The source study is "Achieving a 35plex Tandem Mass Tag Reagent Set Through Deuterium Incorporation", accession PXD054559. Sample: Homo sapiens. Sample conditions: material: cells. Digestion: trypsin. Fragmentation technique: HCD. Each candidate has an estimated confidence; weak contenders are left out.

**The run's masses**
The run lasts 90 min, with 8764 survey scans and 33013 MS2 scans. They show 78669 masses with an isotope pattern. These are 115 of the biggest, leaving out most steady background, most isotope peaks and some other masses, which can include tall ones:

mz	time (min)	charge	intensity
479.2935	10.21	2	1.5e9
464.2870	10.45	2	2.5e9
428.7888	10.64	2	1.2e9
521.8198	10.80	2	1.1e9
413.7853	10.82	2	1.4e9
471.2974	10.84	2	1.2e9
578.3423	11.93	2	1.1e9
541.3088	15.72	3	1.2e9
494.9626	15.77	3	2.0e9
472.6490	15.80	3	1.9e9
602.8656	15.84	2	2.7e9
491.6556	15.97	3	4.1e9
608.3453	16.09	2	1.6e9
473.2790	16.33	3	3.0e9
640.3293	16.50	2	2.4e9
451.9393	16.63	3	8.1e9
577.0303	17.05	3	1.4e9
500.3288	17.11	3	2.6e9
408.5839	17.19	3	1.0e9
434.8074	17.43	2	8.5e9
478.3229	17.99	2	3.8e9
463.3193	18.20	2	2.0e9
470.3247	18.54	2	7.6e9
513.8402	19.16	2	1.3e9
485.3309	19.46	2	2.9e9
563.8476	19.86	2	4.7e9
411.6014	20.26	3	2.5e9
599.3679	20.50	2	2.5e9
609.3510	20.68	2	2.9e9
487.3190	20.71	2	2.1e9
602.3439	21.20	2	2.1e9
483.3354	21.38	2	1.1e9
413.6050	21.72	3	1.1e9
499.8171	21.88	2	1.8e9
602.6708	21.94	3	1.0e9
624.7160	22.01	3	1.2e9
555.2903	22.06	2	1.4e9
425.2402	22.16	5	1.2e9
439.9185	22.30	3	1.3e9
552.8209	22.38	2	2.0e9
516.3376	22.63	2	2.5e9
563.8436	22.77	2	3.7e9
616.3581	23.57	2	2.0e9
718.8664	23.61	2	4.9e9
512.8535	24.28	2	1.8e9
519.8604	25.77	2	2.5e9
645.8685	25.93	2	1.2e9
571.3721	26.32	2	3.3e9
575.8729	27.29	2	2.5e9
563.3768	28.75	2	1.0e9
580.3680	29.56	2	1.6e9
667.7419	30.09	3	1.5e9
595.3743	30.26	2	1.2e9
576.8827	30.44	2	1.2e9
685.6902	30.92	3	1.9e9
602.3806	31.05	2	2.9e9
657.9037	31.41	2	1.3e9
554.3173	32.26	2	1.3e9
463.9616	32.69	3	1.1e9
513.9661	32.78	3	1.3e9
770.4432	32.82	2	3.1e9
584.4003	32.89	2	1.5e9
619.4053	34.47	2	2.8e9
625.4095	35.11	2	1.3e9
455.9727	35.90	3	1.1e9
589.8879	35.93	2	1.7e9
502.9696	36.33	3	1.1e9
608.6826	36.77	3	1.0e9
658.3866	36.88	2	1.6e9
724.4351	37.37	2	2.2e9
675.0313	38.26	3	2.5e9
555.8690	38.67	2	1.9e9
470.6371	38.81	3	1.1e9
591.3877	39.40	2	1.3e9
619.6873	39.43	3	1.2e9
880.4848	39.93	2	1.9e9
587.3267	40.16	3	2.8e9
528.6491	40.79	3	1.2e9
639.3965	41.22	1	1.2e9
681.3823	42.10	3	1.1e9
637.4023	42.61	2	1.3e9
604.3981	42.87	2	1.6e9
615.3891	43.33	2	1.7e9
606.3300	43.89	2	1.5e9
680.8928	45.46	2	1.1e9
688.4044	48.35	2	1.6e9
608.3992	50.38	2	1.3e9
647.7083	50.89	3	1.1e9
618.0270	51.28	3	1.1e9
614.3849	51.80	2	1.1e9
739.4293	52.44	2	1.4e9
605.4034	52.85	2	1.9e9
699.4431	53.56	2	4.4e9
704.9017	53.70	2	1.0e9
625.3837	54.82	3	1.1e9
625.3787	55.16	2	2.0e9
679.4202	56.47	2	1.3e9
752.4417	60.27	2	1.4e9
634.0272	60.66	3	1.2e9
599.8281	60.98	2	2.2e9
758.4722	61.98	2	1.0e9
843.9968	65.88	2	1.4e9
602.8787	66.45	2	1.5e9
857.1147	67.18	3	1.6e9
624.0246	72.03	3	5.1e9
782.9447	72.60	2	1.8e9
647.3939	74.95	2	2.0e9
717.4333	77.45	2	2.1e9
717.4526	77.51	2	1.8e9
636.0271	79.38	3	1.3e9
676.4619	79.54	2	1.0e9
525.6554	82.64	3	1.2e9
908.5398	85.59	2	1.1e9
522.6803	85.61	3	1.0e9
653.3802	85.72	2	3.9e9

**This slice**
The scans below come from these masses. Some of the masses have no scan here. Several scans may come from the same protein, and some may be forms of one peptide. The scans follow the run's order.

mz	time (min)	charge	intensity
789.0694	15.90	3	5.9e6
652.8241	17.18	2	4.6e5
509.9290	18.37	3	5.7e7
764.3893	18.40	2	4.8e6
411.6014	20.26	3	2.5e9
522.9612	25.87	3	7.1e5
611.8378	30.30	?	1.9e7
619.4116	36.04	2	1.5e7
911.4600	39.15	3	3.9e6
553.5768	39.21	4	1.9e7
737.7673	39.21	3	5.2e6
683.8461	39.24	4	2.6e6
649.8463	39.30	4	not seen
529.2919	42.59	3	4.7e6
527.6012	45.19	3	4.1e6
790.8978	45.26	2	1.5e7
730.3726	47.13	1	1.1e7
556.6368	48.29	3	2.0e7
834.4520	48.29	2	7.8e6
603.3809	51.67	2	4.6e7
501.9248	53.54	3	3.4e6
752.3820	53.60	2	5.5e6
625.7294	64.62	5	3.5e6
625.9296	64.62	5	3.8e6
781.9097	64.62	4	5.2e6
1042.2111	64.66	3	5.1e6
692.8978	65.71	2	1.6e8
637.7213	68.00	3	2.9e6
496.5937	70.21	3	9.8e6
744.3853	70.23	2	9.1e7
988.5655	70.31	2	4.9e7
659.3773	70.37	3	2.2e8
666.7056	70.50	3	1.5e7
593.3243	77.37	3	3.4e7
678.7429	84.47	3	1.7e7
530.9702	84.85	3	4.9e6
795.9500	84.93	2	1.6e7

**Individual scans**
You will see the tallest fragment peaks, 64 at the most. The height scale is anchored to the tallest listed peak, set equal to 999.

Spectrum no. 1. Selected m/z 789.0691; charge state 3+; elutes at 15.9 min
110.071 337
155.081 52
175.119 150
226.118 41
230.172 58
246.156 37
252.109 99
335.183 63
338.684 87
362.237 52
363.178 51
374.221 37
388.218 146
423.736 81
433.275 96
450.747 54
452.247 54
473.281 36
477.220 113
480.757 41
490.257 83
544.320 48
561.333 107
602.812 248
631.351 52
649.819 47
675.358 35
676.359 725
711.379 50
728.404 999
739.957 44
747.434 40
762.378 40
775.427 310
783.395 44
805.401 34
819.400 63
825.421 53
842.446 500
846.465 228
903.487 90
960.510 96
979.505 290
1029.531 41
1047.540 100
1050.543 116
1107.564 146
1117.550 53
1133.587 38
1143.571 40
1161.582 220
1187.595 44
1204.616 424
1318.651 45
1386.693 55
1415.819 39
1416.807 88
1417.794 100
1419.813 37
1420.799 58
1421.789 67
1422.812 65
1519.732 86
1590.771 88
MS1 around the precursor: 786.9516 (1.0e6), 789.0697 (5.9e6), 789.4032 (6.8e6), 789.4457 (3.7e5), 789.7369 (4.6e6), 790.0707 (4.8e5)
Top hit: [TMTpro]-GAQDVAGGSNPGAHNPSANLAR, very strong
Annotated peaks:
- 728.404: y7
- 676.359: b4
- 842.446: y8
- 1204.616: y12
- 110.071: imm(H)
- 775.427: b5
- 979.505: y9
- 602.812: y12++
- 846.465: b6
- 1161.582: b10
- 175.119: y1
- 1107.564: y11
- 1050.543: y10
- 477.220: int. PGAHN
- 561.333: b3
- 1047.540: b9
- 252.109: int. HN
- 433.275: b2
- 960.510: b8
- 903.487: b7
- 1590.771: y17
- 1519.732: y16
- 490.257: y9++
- 819.400: b15++
- 1386.693: b13
- 825.421: y8-NH3
- 362.237: b1
- 631.351: y6
- 155.081: int. PG
- 363.178: int. PGAH
- 711.379: y7-NH3
- 544.320: y5
- 1318.651: y13
- 783.395: precursor-NH3+++
- 1187.595: y12-NH3
- 226.118: int. PGA
- 1029.531: b9-H2O
- 762.378: b14++
- 1143.571: b10-H2O
- 747.434: a5
- 1133.587: a10
- 246.156: y2
- 473.281: y4

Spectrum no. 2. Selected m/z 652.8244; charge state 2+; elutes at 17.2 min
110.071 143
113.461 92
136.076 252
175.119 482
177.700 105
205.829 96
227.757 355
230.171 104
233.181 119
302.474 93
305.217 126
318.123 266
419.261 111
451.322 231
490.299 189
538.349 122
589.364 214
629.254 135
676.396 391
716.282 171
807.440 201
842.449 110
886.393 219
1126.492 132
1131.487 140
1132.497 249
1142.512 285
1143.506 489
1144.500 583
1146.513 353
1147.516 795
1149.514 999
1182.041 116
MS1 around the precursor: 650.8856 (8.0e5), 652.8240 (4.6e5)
Top hit: [TMTpro]-NAVSMYC[Carbamidomethyl]R, very strong
Annotated peaks:
- 175.119: y1
- 676.396: b4
- 318.123: y2-NH3
- 136.076: imm(Y)
- 886.393: y7
- 589.364: b3
- 807.440: b5
- 490.299: b2
- 716.282: y5
- 629.254: y4
- 305.217: intact tag
- 419.261: b1

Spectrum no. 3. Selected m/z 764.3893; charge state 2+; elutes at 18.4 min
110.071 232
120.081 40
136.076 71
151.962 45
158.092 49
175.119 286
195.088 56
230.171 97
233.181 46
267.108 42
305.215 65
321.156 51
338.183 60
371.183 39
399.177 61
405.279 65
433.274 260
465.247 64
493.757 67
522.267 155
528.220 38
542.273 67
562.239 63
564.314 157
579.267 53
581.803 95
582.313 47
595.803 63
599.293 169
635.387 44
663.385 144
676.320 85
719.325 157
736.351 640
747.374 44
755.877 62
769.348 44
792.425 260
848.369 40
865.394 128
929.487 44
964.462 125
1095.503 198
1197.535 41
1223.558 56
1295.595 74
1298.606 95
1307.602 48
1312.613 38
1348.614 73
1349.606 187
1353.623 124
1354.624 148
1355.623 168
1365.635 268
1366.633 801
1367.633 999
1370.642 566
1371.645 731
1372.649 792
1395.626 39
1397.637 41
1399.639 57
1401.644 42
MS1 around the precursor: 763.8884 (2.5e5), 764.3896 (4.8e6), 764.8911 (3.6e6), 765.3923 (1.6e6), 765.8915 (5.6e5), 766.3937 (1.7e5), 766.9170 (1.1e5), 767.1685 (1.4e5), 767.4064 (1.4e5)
Top hit: [TMTpro]-QMVEHGGFYR, very strong
Annotated peaks:
- 736.351: y6
- 175.119: y1
- 792.425: b4
- 433.274: b1
- 110.071: imm(H)
- 1095.503: y9
- 599.293: y5
- 719.325: y6-NH3
- 564.314: b2
- 522.267: b7++
- 663.385: b3
- 865.394: y7
- 964.462: y8
- 136.076: imm(Y)
- 542.273: y4
- 493.757: b6++
- 405.279: a1
- 305.215: intact tag
- 465.247: b5++
- 595.803: b8++
- 755.877: precursor-NH3++
- 399.177: int. HGGF
- 338.183: y2
- 321.156: y2-NH3
- 158.092: y1-NH3
- 929.487: b5
- 635.387: a3
- 848.369: y7-NH3
- 120.081: imm(F)

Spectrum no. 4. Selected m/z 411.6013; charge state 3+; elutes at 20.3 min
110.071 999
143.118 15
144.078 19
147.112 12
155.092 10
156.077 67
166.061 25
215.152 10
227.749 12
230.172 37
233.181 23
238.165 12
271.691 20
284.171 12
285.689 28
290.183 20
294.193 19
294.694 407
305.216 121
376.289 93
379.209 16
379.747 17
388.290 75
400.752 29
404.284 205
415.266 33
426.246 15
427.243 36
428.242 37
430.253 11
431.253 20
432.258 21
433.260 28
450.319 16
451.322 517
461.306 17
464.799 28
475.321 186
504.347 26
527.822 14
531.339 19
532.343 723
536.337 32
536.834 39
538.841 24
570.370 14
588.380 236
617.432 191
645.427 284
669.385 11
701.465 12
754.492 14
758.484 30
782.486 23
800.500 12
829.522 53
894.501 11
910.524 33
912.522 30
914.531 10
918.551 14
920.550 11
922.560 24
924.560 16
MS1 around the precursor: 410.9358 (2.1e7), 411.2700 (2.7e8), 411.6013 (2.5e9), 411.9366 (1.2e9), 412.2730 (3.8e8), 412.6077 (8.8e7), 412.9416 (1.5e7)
Top hit: unassigned

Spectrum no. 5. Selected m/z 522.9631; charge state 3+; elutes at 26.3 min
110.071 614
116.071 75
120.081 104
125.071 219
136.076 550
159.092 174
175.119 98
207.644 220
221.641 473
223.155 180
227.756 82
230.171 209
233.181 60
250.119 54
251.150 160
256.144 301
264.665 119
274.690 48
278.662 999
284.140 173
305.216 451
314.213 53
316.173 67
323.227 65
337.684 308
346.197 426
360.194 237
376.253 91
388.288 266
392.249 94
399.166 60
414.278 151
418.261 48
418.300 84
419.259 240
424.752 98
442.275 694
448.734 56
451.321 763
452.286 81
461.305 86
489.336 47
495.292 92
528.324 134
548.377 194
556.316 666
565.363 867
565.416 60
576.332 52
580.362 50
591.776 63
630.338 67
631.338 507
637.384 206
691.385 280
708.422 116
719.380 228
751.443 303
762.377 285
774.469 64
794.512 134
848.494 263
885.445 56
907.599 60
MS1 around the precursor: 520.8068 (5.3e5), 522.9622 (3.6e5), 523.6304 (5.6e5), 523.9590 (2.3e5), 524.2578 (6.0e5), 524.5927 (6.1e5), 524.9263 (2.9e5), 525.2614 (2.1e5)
Top hit: [TMTpro]-HNYPWNK[TMTpro], very strong
Annotated peaks:
- 278.662: b2++
- 565.363: y2
- 451.321: y1
- 442.275: b1
- 556.316: b2
- 110.071: imm(H)
- 136.076: imm(Y)
- 221.641: b1++
- 305.216: intact tag
- 751.443: y3
- 256.144: int. PW-CO
- 691.385: a3
- 848.494: y4
- 360.194: b3++
- 719.380: b3
- 159.092: imm(W)
- 284.140: int. PW
- 414.278: a1
- 528.324: a2
- 424.752: y4++

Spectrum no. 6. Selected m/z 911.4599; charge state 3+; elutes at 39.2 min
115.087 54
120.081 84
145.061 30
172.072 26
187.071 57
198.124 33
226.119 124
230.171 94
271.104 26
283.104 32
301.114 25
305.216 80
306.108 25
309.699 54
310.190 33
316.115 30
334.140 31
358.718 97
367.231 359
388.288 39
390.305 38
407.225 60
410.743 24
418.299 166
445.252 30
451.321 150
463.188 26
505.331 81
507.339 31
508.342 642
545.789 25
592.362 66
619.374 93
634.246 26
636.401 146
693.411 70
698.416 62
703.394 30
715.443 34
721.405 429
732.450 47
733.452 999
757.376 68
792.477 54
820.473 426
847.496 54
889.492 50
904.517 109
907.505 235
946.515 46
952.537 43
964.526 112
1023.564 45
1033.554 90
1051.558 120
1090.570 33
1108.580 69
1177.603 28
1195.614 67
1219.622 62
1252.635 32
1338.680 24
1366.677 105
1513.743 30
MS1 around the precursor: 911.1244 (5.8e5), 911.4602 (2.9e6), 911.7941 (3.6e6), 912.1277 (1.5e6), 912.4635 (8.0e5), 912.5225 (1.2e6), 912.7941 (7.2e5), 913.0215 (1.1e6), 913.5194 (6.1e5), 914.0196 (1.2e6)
Top hit: [TMTpro]-LSSEVSGSGSGNFGEEGNPQGK[TMTpro], very strong
Annotated peaks:
- 733.452: y4
- 508.342: y2
- 721.405: b4
- 820.473: b5
- 367.231: y4++
- 907.505: b6
- 418.299: b1
- 451.321: y1
- 636.401: y3
- 226.119: int. PQ
- 1051.558: b8
- 964.526: b7
- 904.517: y6
- 1366.677: b12
- 358.718: y4-NH3++
- 619.374: y3-NH3
- 1033.554: y7
- 120.081: imm(F)
- 505.331: b2
- 305.216: intact tag
- 693.411: a4
- 1108.580: b9
- 1195.614: b10
- 592.362: b3
- 1219.622: y9
- 187.071: int. GE
- 792.477: a5
- 847.496: y5
- 889.492: b6-H2O
- 946.515: b7-H2O
- 1023.564: a8
- 390.305: a1
- 715.443: y4-H2O
- 1090.570: b9-H2O
- 198.124: int. PQ-CO
- 310.190: y3-NH3++
- 283.104: int. EGN-H2O
- 1252.635: b11
- 334.140: int. FGE
- 1513.743: b13
- 703.394: b4-H2O
- 316.115: int. GEE
- 145.061: int. SG
- 1177.603: b10-H2O
- 172.072: int. GN
- 301.114: int. EGN
- 1338.680: a12

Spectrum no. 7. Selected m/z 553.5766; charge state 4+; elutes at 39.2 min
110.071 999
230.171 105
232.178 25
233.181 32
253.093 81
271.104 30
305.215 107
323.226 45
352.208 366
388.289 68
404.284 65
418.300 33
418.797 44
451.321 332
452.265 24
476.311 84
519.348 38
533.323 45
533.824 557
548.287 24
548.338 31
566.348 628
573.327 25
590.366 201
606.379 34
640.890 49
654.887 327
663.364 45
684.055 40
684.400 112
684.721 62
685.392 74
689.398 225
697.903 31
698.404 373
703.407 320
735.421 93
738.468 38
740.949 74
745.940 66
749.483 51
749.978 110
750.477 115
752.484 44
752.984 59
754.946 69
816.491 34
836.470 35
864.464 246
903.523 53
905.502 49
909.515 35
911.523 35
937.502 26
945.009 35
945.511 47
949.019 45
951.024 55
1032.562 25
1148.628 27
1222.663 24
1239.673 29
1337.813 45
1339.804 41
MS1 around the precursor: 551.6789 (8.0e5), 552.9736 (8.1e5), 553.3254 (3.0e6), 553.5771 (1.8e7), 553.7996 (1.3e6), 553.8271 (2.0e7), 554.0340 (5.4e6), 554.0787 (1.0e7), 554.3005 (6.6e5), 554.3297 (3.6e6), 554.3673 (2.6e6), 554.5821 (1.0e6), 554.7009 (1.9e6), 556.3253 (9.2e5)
Top hit: [TMTpro]-VK[TMTpro]DDIESLHDK[TMTpro], very strong
Annotated peaks:
- 110.071: imm(H)
- 566.348: y2
- 533.824: b4++
- 698.404: b7++
- 352.208: y3++
- 451.321: y1
- 654.887: b6++
- 703.407: y3
- 689.398: b7-H2O++
- 590.366: b5++
- 305.215: intact tag
- 476.311: b3++
- 253.093: int. HD
- 685.392: y3-H2O
- 754.946: b8++
- 745.940: b8-H2O++
- 404.284: b1
- 903.523: y5
- 663.364: int. K[TMTpro]DD
- 418.797: b2++
- 816.491: y4
- 548.338: y2-H2O
- 1032.562: y6
- 573.327: y7++
- 452.265: y5++

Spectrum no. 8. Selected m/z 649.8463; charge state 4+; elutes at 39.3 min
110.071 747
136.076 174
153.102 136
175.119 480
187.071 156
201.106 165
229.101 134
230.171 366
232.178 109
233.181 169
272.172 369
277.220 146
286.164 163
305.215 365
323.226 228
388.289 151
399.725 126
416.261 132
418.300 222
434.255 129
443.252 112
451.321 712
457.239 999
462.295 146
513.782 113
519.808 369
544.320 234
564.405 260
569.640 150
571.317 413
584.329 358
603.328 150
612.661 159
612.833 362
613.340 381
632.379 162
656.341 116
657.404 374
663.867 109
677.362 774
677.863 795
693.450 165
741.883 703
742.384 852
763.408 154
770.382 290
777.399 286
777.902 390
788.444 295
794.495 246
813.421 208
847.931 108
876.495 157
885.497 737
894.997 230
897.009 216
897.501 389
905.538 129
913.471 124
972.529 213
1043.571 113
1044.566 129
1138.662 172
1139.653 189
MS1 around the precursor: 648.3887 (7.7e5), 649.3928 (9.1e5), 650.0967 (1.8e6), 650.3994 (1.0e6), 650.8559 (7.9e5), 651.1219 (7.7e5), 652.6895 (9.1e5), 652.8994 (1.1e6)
Top hit: [TMTpro]-GK[TMTpro]EDEGEEAASPMLQIQR, very strong
Annotated peaks:
- 742.384: b8++ isotope
- 677.863: b7++ isotope
- 677.362: b7++
- 885.497: y7
- 741.883: b8++
- 175.119: y1
- 777.902: b9++ isotope
- 613.340: b6++ isotope
- 657.404: y5
- 519.808: b4++
- 305.215: intact tag
- 612.833: b6++
- 584.329: b5++
- 788.444: y6
- 777.399: b9++
- 544.320: y4
- 972.529: y8
- 462.295: b3++
- 416.261: y3
- 1044.566: y9 isotope
- 1043.571: y9
- 443.252: y7++

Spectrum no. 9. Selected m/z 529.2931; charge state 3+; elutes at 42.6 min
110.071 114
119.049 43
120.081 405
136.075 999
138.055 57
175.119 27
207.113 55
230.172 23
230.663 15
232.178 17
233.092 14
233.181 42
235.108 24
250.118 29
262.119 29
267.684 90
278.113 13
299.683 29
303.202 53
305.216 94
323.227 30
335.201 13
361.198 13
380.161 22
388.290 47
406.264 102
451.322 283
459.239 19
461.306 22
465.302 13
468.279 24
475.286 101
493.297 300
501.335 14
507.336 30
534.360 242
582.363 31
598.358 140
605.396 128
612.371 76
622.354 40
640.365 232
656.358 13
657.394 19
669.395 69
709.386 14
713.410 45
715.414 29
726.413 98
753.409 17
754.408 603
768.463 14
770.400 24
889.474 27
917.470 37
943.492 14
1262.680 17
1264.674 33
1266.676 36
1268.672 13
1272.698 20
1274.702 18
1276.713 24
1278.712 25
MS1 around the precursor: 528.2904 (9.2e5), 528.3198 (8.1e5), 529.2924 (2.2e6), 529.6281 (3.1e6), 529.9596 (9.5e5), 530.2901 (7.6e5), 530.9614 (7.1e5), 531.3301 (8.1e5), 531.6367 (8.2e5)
Top hit: [TMTpro]-TSFNYAM[Oxidation]K[TMTpro], very strong
Annotated peaks:
- 136.075: imm(Y)
- 754.408: b4
- 120.081: imm(F)
- 493.297: b2
- 451.322: y1
- 534.360: y2-CH4SO
- 640.365: b3
- 598.358: y2
- 605.396: y3-CH4SO
- 406.264: b1
- 475.286: b2-H2O
- 726.413: a4
- 305.216: intact tag
- 267.684: y2-CH4SO++
- 612.371: a3
- 669.395: y3
- 207.113: int. SF-CO
- 303.202: y3-CH4SO++
- 622.354: b3-H2O
- 917.470: b5
- 299.683: y2++
- 250.118: int. NY-CO
- 262.119: int. FN
- 889.474: a5
- 235.108: int. SF
- 768.463: y4-CH4SO
- 278.113: int. NY
- 335.201: y3++
- 465.302: a2

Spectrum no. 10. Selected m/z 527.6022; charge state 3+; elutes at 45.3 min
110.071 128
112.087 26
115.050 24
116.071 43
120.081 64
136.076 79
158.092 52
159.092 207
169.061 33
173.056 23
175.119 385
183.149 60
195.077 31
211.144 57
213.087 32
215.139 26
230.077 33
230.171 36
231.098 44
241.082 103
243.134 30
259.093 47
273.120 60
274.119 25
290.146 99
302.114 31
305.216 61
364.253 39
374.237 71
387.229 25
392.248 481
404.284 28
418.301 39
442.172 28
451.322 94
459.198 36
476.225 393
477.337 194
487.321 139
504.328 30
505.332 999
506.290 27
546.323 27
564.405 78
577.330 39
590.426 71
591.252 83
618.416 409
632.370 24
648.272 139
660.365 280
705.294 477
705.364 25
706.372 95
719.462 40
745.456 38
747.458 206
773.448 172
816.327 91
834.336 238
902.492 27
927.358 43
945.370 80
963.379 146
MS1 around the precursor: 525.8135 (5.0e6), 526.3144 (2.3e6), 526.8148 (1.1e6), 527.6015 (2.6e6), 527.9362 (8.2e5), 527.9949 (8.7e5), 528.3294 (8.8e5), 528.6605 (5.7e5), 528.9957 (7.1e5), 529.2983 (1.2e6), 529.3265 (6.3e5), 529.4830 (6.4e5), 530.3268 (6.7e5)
Top hit: [TMTpro]-SLIEEGGDWDR, very strong
Annotated peaks:
- 505.332: b2
- 392.248: b1
- 705.294: y6
- 618.416: b3
- 476.225: y3
- 175.119: y1
- 834.336: y7
- 159.092: imm(W)
- 747.458: b4
- 477.337: a2
- 963.379: y8
- 487.321: b2-H2O
- 648.272: y5
- 241.082: int. EE-H2O
- 290.146: y2
- 816.327: y7-H2O
- 591.252: y4
- 945.370: y8-H2O
- 305.216: intact tag
- 273.120: y2-NH3
- 158.092: y1-NH3
- 259.093: int. EE
- 231.098: int. EE-CO
- 719.462: a4
- 364.253: a1
- 459.198: y3-NH3
- 230.077: int. GGD
- 302.114: int. DW
- 243.134: int. IE
- 112.087: imm(R-NH3)
- 215.139: int. IE-CO
- 274.119: int. DW-CO
- 115.050: int. GG
- 173.056: int. GD

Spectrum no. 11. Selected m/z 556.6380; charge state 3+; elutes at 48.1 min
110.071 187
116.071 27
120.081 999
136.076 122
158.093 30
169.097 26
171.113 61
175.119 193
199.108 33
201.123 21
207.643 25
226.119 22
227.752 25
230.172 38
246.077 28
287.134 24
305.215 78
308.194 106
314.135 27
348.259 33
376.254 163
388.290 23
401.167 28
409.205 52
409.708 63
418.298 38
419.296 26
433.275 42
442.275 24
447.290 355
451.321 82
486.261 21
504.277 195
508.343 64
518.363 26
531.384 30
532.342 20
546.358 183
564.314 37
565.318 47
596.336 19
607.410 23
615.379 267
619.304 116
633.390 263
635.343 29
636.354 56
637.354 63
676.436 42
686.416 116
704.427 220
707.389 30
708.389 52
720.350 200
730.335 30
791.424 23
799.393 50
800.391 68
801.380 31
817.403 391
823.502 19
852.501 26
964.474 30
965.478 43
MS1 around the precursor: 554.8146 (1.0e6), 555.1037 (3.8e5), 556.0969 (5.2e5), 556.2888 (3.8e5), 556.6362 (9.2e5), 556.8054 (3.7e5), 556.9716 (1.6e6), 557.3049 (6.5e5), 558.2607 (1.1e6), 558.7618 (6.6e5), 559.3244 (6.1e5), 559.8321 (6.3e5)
Top hit: [TMTpro]-AAVSAFPTDSLER, very strong
Annotated peaks:
- 120.081: imm(F)
- 817.403: y7
- 447.290: b2
- 615.379: b4-H2O
- 633.390: b4
- 704.427: b5
- 720.350: y6
- 504.277: y4
- 175.119: y1
- 546.358: b3
- 376.254: b1
- 686.416: b5-H2O
- 619.304: y5
- 305.215: intact tag
- 171.113: int. AV
- 409.205: y7++
- 799.393: y7-H2O
- 676.436: a5
- 199.108: int. PT
- 348.259: a1
- 158.093: y1-NH3
- 964.474: y8
- 401.167: int. PTDS
- 314.135: int. PTD
- 518.363: a3
- 419.296: a2
- 287.134: y2-NH3
- 486.261: y4-H2O
- 201.123: int. SL

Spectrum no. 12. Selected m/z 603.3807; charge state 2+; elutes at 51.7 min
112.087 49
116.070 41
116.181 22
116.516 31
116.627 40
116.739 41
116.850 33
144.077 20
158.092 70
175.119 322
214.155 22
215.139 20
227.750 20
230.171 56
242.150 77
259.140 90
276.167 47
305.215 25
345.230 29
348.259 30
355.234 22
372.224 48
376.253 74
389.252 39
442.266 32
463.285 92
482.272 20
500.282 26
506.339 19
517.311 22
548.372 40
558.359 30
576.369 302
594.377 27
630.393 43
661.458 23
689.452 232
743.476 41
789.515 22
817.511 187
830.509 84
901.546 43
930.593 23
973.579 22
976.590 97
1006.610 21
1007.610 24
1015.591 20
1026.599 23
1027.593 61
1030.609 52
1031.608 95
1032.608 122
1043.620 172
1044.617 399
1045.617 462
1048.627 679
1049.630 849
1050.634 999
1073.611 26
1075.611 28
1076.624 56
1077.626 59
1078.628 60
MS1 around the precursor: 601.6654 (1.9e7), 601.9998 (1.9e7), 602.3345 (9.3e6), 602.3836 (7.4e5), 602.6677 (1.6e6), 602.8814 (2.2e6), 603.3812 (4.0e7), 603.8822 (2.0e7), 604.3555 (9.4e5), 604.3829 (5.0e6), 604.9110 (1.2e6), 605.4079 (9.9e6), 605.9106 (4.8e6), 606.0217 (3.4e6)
Top hit: [TMTpro]-ASLLQLTR, very strong
Annotated peaks:
- 175.119: y1
- 576.369: b3
- 689.452: b4
- 817.511: b5
- 463.285: b2
- 259.140: y2-NH3
- 830.509: y7
- 376.253: b1
- 158.092: y1-NH3
- 112.087: imm(R-NH3)
- 372.224: y3-NH3
- 276.167: y2
- 630.393: y5
- 743.476: y6
- 548.372: a3
- 389.252: y3
- 442.266: int. SLLQ
- 348.259: a1
- 558.359: b3-H2O
- 594.377: precursor-H2O++
- 500.282: y4-NH3
- 305.215: intact tag
- 930.593: b6
- 661.458: a4
- 517.311: y4
- 789.515: a5
- 355.234: int. LLQ

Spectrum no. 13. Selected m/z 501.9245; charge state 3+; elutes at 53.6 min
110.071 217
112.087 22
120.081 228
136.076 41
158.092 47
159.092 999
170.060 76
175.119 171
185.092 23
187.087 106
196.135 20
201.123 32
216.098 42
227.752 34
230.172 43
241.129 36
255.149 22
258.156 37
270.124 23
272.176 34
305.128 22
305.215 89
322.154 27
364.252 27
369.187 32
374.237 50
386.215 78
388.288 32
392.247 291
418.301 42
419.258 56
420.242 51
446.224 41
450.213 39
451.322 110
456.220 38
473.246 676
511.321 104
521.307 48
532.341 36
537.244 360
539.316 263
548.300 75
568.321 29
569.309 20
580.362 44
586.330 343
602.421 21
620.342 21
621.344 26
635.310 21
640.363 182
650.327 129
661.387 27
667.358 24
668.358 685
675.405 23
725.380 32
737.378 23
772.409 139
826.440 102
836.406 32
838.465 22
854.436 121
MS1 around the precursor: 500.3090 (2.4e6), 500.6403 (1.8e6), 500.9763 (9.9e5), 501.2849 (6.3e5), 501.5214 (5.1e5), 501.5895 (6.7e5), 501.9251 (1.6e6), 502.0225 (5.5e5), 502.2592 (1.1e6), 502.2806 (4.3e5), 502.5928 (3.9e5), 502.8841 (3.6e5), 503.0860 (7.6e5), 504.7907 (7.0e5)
Top hit: [TMTpro]-SFEWLSQM[Oxidation]R, very strong
Annotated peaks:
- 159.092: imm(W)
- 668.358: b3
- 473.246: y4-CH4SO
- 537.244: y4
- 586.330: y5-CH4SO
- 392.247: b1
- 539.316: b2
- 120.081: imm(F)
- 640.363: a3
- 175.119: y1
- 772.409: y6-CH4SO
- 650.327: y5
- 854.436: b4
- 511.321: a2
- 826.440: a4
- 305.215: intact tag
- 386.215: y3-CH4SO
- 521.307: b2-H2O
- 158.092: y1-NH3
- 216.098: int. SQ
- 450.213: y3
- 258.156: y2-CH4SO
- 201.123: int. LS
- 836.406: y6
- 322.154: y2
- 364.252: a1
- 112.087: imm(R-NH3)
- 305.128: y2-NH3

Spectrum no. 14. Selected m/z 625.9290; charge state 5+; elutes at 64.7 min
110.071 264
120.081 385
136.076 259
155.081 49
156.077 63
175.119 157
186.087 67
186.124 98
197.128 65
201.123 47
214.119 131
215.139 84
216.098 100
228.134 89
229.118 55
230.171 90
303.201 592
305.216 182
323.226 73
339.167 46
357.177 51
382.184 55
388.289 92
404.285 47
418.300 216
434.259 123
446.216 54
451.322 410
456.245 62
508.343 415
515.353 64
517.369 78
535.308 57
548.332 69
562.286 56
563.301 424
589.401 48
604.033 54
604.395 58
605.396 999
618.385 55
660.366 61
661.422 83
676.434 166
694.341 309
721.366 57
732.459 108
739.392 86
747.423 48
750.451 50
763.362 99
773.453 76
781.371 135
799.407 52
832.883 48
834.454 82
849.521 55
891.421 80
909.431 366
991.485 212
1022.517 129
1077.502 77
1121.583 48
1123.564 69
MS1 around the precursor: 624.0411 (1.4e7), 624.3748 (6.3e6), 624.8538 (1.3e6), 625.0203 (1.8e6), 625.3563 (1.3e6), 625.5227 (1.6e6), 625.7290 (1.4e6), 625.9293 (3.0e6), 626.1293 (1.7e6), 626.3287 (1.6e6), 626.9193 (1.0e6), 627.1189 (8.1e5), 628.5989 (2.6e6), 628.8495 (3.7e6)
Top hit: [TMTpro]-EEMSQLTGQNSGDVNVEINVAPGK[TMTpro] with an M+1 precursor, strong
Annotated peaks:
- 605.396: y3
- 303.201: y3++
- 563.301: b2
- 508.343: y2
- 451.322: y1
- 909.431: b5
- 694.341: b3
- 305.216: intact tag
- 676.434: y4
- 781.371: b4
- 214.119: int. VN
- 1022.517: b6
- 434.259: b1
- 216.098: int. SQ
- 763.362: b4-H2O
- 186.124: int. VN-CO
- 228.134: int. IN
- 215.139: int. LT
- 891.421: b5-H2O
- 1123.564: b7
- 186.087: int. GQ
- 197.128: int. LT-H2O
- 456.245: int. NVEI
- 535.308: a2
- 229.118: int. VE
- 357.177: int. EIN
- 155.081: int. PG
- 201.123: int. VE-CO
- 339.167: int. EIN-H2O

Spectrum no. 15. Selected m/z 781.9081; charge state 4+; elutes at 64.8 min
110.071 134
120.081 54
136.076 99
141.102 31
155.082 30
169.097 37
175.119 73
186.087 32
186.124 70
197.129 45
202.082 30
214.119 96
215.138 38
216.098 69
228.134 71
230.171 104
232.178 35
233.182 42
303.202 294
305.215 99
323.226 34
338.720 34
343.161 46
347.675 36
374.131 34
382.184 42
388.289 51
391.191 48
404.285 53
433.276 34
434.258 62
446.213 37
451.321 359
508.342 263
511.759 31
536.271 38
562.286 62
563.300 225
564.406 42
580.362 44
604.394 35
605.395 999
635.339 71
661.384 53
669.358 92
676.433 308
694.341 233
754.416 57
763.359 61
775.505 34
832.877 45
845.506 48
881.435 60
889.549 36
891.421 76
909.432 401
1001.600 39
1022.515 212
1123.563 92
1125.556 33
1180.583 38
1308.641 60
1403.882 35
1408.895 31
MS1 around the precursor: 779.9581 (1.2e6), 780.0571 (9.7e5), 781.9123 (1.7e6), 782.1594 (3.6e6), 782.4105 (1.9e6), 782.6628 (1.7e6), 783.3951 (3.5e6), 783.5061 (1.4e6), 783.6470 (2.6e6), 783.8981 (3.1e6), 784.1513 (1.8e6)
Top hit: [TMTpro]-EEMSQLTGQNSGDVNVEINVAPGK[TMTpro], very strong
Annotated peaks:
- 605.395: y3
- 909.432: b5
- 451.321: y1
- 676.433: y4
- 303.202: y3++
- 508.342: y2
- 694.341: b3
- 563.300: b2
- 1022.515: b6
- 305.215: intact tag
- 214.119: int. VN
- 1123.563: b7
- 891.421: b5-H2O
- 228.134: int. IN
- 186.124: int. VN-CO
- 216.098: int. SQ
- 434.258: b1
- 763.359: b4-H2O
- 881.435: a5
- 1308.641: b9
- 343.161: int. NVE
- 197.129: int. LT-H2O
- 1180.583: b8
- 215.138: int. LT
- 169.097: int. AP
- 889.549: y6
- 338.720: y4++
- 374.131: int. NSGD
- 775.505: y5
- 186.087: int. GQ
- 141.102: int. AP-CO
- 202.082: int. NS
- 155.082: int. PG

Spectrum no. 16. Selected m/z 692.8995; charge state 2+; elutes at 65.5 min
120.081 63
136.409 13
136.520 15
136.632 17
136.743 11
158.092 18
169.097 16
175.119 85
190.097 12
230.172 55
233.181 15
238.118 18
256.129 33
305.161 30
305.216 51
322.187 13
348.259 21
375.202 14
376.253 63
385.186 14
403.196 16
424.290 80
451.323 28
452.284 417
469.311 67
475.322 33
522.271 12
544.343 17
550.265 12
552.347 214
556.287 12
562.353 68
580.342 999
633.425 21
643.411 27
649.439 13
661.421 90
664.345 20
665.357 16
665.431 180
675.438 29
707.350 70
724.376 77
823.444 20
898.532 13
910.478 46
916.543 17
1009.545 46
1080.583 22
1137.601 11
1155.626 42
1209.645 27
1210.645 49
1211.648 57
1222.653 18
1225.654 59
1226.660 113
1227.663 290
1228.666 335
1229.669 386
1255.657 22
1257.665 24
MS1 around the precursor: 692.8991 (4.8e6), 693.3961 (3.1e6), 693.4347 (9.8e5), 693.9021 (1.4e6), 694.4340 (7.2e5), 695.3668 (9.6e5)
Top hit: [TMTpro]-AVSVPASFFR, very strong
Annotated peaks:
- 661.421: b4
- 175.119: y1
- 724.376: y6
- 707.350: y6-NH3
- 562.353: b3
- 120.081: imm(F)
- 376.253: b1
- 305.216: intact tag
- 1009.545: y9
- 910.478: y8
- 475.322: b2
- 305.161: y2-NH3
- 643.411: b4-H2O
- 633.425: a4
- 348.259: a1
- 823.444: y7
- 158.092: y1-NH3
- 544.343: b3-H2O
- 916.543: b7
- 898.532: b7-H2O
- 322.187: y2
- 556.287: y4

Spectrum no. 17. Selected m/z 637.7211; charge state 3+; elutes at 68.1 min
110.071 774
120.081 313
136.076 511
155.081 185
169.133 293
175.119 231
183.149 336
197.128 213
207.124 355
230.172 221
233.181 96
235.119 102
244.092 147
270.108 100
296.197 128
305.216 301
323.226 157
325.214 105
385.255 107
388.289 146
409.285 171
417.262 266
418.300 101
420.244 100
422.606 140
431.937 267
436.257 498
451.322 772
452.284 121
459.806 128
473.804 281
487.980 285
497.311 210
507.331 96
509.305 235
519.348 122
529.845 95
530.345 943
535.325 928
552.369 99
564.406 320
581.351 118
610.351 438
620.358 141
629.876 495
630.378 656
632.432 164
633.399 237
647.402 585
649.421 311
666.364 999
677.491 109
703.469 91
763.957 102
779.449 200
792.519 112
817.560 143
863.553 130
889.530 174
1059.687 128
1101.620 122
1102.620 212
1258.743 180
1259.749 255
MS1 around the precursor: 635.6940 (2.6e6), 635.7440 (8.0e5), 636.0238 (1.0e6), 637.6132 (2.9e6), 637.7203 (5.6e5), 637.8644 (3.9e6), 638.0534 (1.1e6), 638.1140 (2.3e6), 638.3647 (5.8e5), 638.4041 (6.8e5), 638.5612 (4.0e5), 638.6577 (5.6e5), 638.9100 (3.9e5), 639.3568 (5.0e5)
Top hit: [TMTpro]-TLIAEGYPIPTK[TMTpro], strong
Annotated peaks:
- 451.322: y1
- 136.076: imm(Y)
- 649.421: y3
- 305.216: intact tag
- 889.530: b6
- 632.432: b3
- 519.348: b2
- 325.214: y3++
- 552.369: y2
- 703.469: b4

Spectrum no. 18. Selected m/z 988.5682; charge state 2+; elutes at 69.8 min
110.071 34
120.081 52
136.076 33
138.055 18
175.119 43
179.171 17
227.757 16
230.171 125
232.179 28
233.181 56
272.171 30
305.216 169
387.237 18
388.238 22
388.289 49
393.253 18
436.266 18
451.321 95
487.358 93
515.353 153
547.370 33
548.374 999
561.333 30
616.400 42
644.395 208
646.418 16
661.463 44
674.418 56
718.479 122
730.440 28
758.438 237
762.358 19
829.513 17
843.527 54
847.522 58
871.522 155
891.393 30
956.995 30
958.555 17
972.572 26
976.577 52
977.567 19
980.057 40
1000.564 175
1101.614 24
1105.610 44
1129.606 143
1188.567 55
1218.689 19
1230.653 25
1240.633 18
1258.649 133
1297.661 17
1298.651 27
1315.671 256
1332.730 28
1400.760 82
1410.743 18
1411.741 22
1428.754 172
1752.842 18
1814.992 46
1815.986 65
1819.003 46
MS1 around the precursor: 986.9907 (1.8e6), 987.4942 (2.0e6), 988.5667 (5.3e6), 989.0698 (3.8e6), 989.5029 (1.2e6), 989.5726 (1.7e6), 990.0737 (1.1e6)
Top hit: [TMTpro]-PLENLEEEGLPK[TMTpro], very strong
Annotated peaks:
- 548.374: y2
- 1315.671: b9
- 758.438: b4
- 644.395: b3
- 1000.564: b6
- 1428.754: b10
- 305.216: intact tag
- 871.522: b5
- 515.353: b2
- 1129.606: b7
- 1258.649: b8
- 718.479: y4
- 451.321: y1
- 487.358: a2
- 1400.760: a10
- 847.522: y5
- 843.527: a5
- 1105.610: y7
- 661.463: y3
- 616.400: a3
- 980.057: precursor-NH3++
- 1332.730: y9
- 730.440: a4
- 1298.651: b9-NH3
- 972.572: a6
- 1230.653: a8
- 1101.614: a7
- 1411.741: b10-NH3
- 1218.689: y8
- 1410.743: b10-H2O
- 1240.633: b8-H2O
- 1297.661: b9-H2O
- 958.555: y6-H2O
- 829.513: y5-H2O

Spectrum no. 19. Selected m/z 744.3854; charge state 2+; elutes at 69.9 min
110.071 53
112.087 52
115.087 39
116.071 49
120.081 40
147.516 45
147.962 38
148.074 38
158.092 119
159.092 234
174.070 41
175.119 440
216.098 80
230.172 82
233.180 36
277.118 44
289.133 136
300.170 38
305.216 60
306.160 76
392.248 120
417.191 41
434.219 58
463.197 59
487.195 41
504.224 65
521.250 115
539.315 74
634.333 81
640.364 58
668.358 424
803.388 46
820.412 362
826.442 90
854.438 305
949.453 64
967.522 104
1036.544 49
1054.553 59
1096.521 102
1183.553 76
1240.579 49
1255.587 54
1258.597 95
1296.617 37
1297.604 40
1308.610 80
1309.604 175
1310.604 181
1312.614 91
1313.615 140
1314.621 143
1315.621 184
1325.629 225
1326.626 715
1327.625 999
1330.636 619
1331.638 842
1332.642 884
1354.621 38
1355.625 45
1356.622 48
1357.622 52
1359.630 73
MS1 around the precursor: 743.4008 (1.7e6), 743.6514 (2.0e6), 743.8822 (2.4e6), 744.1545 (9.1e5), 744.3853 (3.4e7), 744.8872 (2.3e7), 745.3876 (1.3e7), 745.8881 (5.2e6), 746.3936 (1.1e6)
Against scan 13, this peptide measures about 16.00 Da lighter. Shared peaks include that scan's b1, b2, b3, b4 and y1. Shifted by that mass: that scan's y2 to 306.160, y3 to 434.219, y4 to 521.250, y5 to 634.333, y6 to 820.412.
Top hit: [TMTpro]-SFEWLSQMR, very strong
Annotated peaks:
- 175.119: y1
- 668.358: b3
- 820.412: y6
- 854.438: b4
- 159.092: imm(W)
- 289.133: y2-NH3
- 392.248: b1
- 158.092: y1-NH3
- 521.250: y4
- 967.522: b5
- 1096.521: y8
- 826.442: a4
- 634.333: y5
- 306.160: y2
- 539.315: b2
- 504.224: y4-NH3
- 949.453: y7
- 305.216: intact tag
- 463.197: int. FEW
- 1054.553: b6
- 640.364: a3
- 434.219: y3
- 112.087: imm(R-NH3)
- 1036.544: b6-H2O
- 803.388: y6-NH3
- 417.191: y3-NH3
- 120.081: imm(F)
- 1296.617: b8-NH3

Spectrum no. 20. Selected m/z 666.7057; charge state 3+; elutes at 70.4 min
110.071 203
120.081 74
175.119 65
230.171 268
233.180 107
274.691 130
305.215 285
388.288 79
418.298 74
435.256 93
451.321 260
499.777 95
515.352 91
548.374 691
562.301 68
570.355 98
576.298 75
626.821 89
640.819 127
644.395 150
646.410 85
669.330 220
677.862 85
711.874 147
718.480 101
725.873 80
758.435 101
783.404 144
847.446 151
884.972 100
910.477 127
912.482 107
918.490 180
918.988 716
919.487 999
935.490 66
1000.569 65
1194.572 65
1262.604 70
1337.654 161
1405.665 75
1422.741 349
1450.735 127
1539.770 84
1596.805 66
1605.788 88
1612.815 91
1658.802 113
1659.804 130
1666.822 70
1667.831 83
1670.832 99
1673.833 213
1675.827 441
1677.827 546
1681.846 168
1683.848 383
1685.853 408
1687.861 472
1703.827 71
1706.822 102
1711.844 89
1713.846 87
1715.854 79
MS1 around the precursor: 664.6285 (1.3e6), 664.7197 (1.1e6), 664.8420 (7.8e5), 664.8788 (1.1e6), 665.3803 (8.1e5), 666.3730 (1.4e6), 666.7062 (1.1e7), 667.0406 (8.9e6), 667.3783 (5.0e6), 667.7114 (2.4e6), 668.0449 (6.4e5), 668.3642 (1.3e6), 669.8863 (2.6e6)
Relative to scan 18, this peptide measures about 21.97 Da heavier. Recurring here: scan 18's b2, b3, b4, b6, y1, y2 and y4. Shifted by that mass: scan 18's b9 to 1337.654, b10 to 1450.735.
Top hit: [TMTpro]-PLENLEEEGLPK[TMTpro], carrying a sodium ion in place of a proton (+21.982 Da) at an undetermined site, strong
Annotated peaks:
- 548.374: y2
- 1422.741: a10
- 305.215: intact tag
- 451.321: y1
- 1337.654: b9
- 644.395: b3
- 274.691: y2++
- 1450.735: b10
- 718.480: y4
- 758.435: b4
- 499.777: y6++
- 435.256: y5++
- 515.352: b2
- 677.862: y9++
- 1000.569: b6

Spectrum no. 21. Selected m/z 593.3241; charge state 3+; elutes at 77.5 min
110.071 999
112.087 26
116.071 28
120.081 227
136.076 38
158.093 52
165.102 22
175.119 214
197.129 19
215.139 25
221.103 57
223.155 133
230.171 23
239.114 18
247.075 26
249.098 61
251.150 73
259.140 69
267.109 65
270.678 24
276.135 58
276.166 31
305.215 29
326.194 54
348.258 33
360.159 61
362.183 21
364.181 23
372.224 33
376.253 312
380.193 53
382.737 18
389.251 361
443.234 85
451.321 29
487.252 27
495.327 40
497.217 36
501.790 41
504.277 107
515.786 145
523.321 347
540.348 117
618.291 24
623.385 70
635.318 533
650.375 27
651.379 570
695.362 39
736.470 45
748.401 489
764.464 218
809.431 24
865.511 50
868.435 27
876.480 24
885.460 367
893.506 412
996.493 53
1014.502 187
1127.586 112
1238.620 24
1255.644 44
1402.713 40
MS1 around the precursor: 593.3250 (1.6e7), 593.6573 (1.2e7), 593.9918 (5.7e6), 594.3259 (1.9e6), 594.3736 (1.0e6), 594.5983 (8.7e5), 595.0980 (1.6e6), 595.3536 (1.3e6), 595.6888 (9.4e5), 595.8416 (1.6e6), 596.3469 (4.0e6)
Top hit: [TMTpro]-AFQLEHIMDLTR, very strong
Annotated peaks:
- 110.071: imm(H)
- 651.379: b3
- 635.318: y5
- 748.401: y6
- 893.506: b5
- 885.460: y7
- 389.251: y3
- 523.321: b2
- 376.253: b1
- 120.081: imm(F)
- 764.464: b4
- 175.119: y1
- 1014.502: y8
- 515.786: b6++
- 223.155: int. HI-CO
- 1127.586: y9
- 504.277: y4
- 443.234: y7++
- 251.150: int. HI
- 623.385: a3
- 259.140: y2-NH3
- 267.109: int. EH
- 360.159: int. IMD
- 249.098: int. EH-H2O
- 276.135: int. FQ
- 380.193: int. LEH
- 996.493: y8-H2O
- 158.093: y1-NH3
- 865.511: a5
- 736.470: a4
- 1255.644: y10
- 495.327: a2
- 1402.713: y11
- 695.362: b9++
- 497.217: int. HIMD
- 348.258: a1
- 372.224: y3-NH3
- 276.166: y2
- 305.215: intact tag
- 487.252: y4-NH3
- 868.435: y7-NH3
- 247.075: int. MD
- 112.087: imm(R-NH3)
- 215.139: int. LT
- 618.291: y5-NH3
- 876.480: b5-NH3
- 1238.620: y10-NH3
- 362.183: int. LEH-H2O
- 197.129: int. LT-H2O
- 239.114: int. EH-CO

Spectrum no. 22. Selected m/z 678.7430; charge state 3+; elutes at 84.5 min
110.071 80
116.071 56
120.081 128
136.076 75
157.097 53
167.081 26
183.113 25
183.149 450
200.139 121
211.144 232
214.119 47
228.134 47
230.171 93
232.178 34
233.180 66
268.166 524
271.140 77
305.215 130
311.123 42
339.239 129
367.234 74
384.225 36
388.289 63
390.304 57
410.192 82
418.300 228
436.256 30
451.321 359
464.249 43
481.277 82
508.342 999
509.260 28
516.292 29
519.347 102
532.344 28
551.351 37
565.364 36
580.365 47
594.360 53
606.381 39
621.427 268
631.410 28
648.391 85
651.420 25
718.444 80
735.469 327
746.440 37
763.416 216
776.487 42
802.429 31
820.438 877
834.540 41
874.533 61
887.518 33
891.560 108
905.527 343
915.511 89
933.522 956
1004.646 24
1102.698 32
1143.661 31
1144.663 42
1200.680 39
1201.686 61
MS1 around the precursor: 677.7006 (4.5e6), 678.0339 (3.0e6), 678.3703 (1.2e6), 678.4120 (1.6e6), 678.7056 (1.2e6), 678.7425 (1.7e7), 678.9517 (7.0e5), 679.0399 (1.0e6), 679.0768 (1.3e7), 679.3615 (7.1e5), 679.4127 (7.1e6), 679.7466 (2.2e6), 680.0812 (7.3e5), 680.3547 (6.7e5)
Top hit: [TMTpro]-LTEDGLPLGVNLGK[TMTpro], very strong
Annotated peaks:
- 508.342: y2
- 933.522: b6
- 820.438: b5
- 268.166: int. GLP
- 183.149: int. LP-CO
- 451.321: y1
- 905.527: a6
- 735.469: y4
- 621.427: y3
- 211.144: int. LP
- 418.300: b1
- 763.416: b4
- 305.215: intact tag
- 200.139: int. NL-CO
- 891.560: y6
- 519.347: b2
- 915.511: b6-H2O
- 648.391: b3
- 481.277: int. PLGVN
- 718.444: y4-NH3
- 271.140: int. GVN
- 367.234: int. PLGV
- 874.533: y6-NH3
- 390.304: a1
- 594.360: int. PLGVNL
- 157.097: int. GV
- 214.119: int. VN
- 228.134: int. NL
- 1144.663: b8 isotope
- 834.540: y5
- 1200.680: b9
- 551.351: y8++
- 384.225: int. LGVN
- 1143.661: b8
- 802.429: b5-H2O
- 1004.646: y7

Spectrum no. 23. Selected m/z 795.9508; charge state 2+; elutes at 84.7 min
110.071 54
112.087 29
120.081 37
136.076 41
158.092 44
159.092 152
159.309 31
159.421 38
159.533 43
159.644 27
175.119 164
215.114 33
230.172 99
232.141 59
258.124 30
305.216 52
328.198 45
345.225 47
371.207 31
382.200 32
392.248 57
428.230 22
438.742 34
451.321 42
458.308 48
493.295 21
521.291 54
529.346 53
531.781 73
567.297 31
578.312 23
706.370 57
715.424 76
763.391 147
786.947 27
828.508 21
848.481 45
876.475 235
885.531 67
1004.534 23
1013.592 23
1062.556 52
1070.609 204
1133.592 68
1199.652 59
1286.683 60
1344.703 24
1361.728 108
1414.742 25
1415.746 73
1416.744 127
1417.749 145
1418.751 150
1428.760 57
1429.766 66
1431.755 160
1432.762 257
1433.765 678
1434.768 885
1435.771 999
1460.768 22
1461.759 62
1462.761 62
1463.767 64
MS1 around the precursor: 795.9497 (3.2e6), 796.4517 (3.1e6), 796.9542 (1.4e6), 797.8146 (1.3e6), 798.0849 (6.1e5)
Top hit: [TMTpro]-SEGQGIWALLGR, very strong
Annotated peaks:
- 876.475: b6
- 1070.609: y10
- 175.119: y1
- 159.092: imm(W)
- 763.391: b5
- 715.424: y6
- 1133.592: b8
- 885.531: y8
- 1199.652: y11
- 232.141: y2
- 706.370: b4
- 392.248: b1
- 521.291: b2
- 529.346: y5
- 1062.556: b7
- 305.216: intact tag
- 458.308: y4
- 345.225: y3
- 848.481: a6
- 328.198: y3-NH3
- 158.092: y1-NH3
- 215.114: y2-NH3
- 371.207: int. IWA
- 112.087: imm(R-NH3)
- 786.947: precursor-H2O++
- 1013.592: y9
- 578.312: b3
- 428.230: int. GIWA
- 828.508: y7
- 493.295: a2

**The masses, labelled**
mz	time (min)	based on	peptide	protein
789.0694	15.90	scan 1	[TMTpro]-GAQDVAGGSNPGAHNPSANLAR	IRS4
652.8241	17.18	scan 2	[TMTpro]-NAVSMYC[Carbamidomethyl]R	FAM91A1
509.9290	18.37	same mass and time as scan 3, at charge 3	[TMTpro]-QMVEHGGFYR	DYNC1H1
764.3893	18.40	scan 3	[TMTpro]-QMVEHGGFYR	DYNC1H1
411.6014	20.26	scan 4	unknown	-
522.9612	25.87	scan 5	[TMTpro]-HNYPWNK[TMTpro]	FAM91A1
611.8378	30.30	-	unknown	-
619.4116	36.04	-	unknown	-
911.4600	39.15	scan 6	[TMTpro]-LSSEVSGSGSGNFGEEGNPQGK[TMTpro]	IRS4
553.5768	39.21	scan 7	[TMTpro]-VK[TMTpro]DDIESLHDK[TMTpro]	DYNC1H1
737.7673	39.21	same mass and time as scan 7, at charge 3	[TMTpro]-VK[TMTpro]DDIESLHDK[TMTpro]	DYNC1H1
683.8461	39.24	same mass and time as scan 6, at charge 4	[TMTpro]-LSSEVSGSGSGNFGEEGNPQGK[TMTpro]	IRS4
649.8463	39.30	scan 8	[TMTpro]-GK[TMTpro]EDEGEEAASPMLQIQR	DYNC1H1
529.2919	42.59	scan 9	[TMTpro]-TSFNYAM[Oxidation]K[TMTpro]	NQO1
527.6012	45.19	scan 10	[TMTpro]-SLIEEGGDWDR	PSMD6
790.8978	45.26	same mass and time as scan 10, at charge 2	[TMTpro]-SLIEEGGDWDR	PSMD6
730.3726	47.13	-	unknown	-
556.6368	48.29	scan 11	[TMTpro]-AAVSAFPTDSLER	IRS4
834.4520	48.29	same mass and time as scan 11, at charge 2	[TMTpro]-AAVSAFPTDSLER	IRS4
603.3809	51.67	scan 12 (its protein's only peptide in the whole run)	[TMTpro]-ASLLQLTR	SPC24 (rests on one peptide)
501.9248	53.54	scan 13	[TMTpro]-SFEWLSQM[Oxidation]R	DYNC1H1
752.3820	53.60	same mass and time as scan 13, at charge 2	[TMTpro]-SFEWLSQM[Oxidation]R	DYNC1H1
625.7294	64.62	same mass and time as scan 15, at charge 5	[TMTpro]-EEMSQLTGQNSGDVNVEINVAPGK[TMTpro]	KRT9 (or a close relative), a contaminant
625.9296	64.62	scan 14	[TMTpro]-EEMSQLTGQNSGDVNVEINVAPGK[TMTpro] with an M+1 precursor	KRT9 (or a close relative), a contaminant
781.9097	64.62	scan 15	[TMTpro]-EEMSQLTGQNSGDVNVEINVAPGK[TMTpro]	KRT9 (or a close relative), a contaminant
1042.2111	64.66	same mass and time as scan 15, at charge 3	[TMTpro]-EEMSQLTGQNSGDVNVEINVAPGK[TMTpro]	KRT9 (or a close relative), a contaminant
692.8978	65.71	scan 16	[TMTpro]-AVSVPASFFR	IRS4
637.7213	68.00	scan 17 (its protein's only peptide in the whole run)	[TMTpro]-TLIAEGYPIPTK[TMTpro]	CREB3L2 (or a close relative) (rests on one peptide)
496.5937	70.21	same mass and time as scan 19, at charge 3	[TMTpro]-SFEWLSQMR	DYNC1H1
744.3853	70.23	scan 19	[TMTpro]-SFEWLSQMR	DYNC1H1
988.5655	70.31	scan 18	[TMTpro]-PLENLEEEGLPK[TMTpro]	PSMD6
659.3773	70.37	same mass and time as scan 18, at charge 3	[TMTpro]-PLENLEEEGLPK[TMTpro]	PSMD6
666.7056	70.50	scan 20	[TMTpro]-PLENLEEEGLPK[TMTpro] plus a sodium ion in place of a proton (+21.982 Da), site not determined	PSMD6
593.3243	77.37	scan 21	[TMTpro]-AFQLEHIMDLTR	DYNC1H1
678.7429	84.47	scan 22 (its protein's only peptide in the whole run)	[TMTpro]-LTEDGLPLGVNLGK[TMTpro]	DHODH (rests on one peptide)
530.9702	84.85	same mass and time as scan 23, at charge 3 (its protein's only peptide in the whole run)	[TMTpro]-SEGQGIWALLGR	PHF14 (rests on one peptide)
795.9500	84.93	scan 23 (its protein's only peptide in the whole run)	[TMTpro]-SEGQGIWALLGR	PHF14 (rests on one peptide)

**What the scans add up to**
- Scans 1, 6, 11 and 16: 4 peptides of Insulin receptor substrate 4 (IRS4, O14654). These scans cover residues 425-434, 456-477, 1098-1110 and 1177-1198 of its 1257 residues.
- Scans 2 and 5: 2 peptides of Protein FAM91A1 (FAM91A1, Q658Y4). These scans cover residues 11-17 and 284-291 of its 838 residues.
- Scans 3, 7, 8, 13, 19 and 21: 5 peptides of Cytoplasmic dynein 1 heavy chain 1 (DYNC1H1, Q14204). These scans cover residues 612-622, 1835-1843, 2400-2417, 2440-2451 and 2685-2694 of its 4646 residues.
- Scans 10, 18 and 20: 2 peptides of 26S proteasome non-ATPase regulatory subunit 6 (PSMD6, Q15008). These scans cover residues 2-13 and 166-176 of its 389 residues.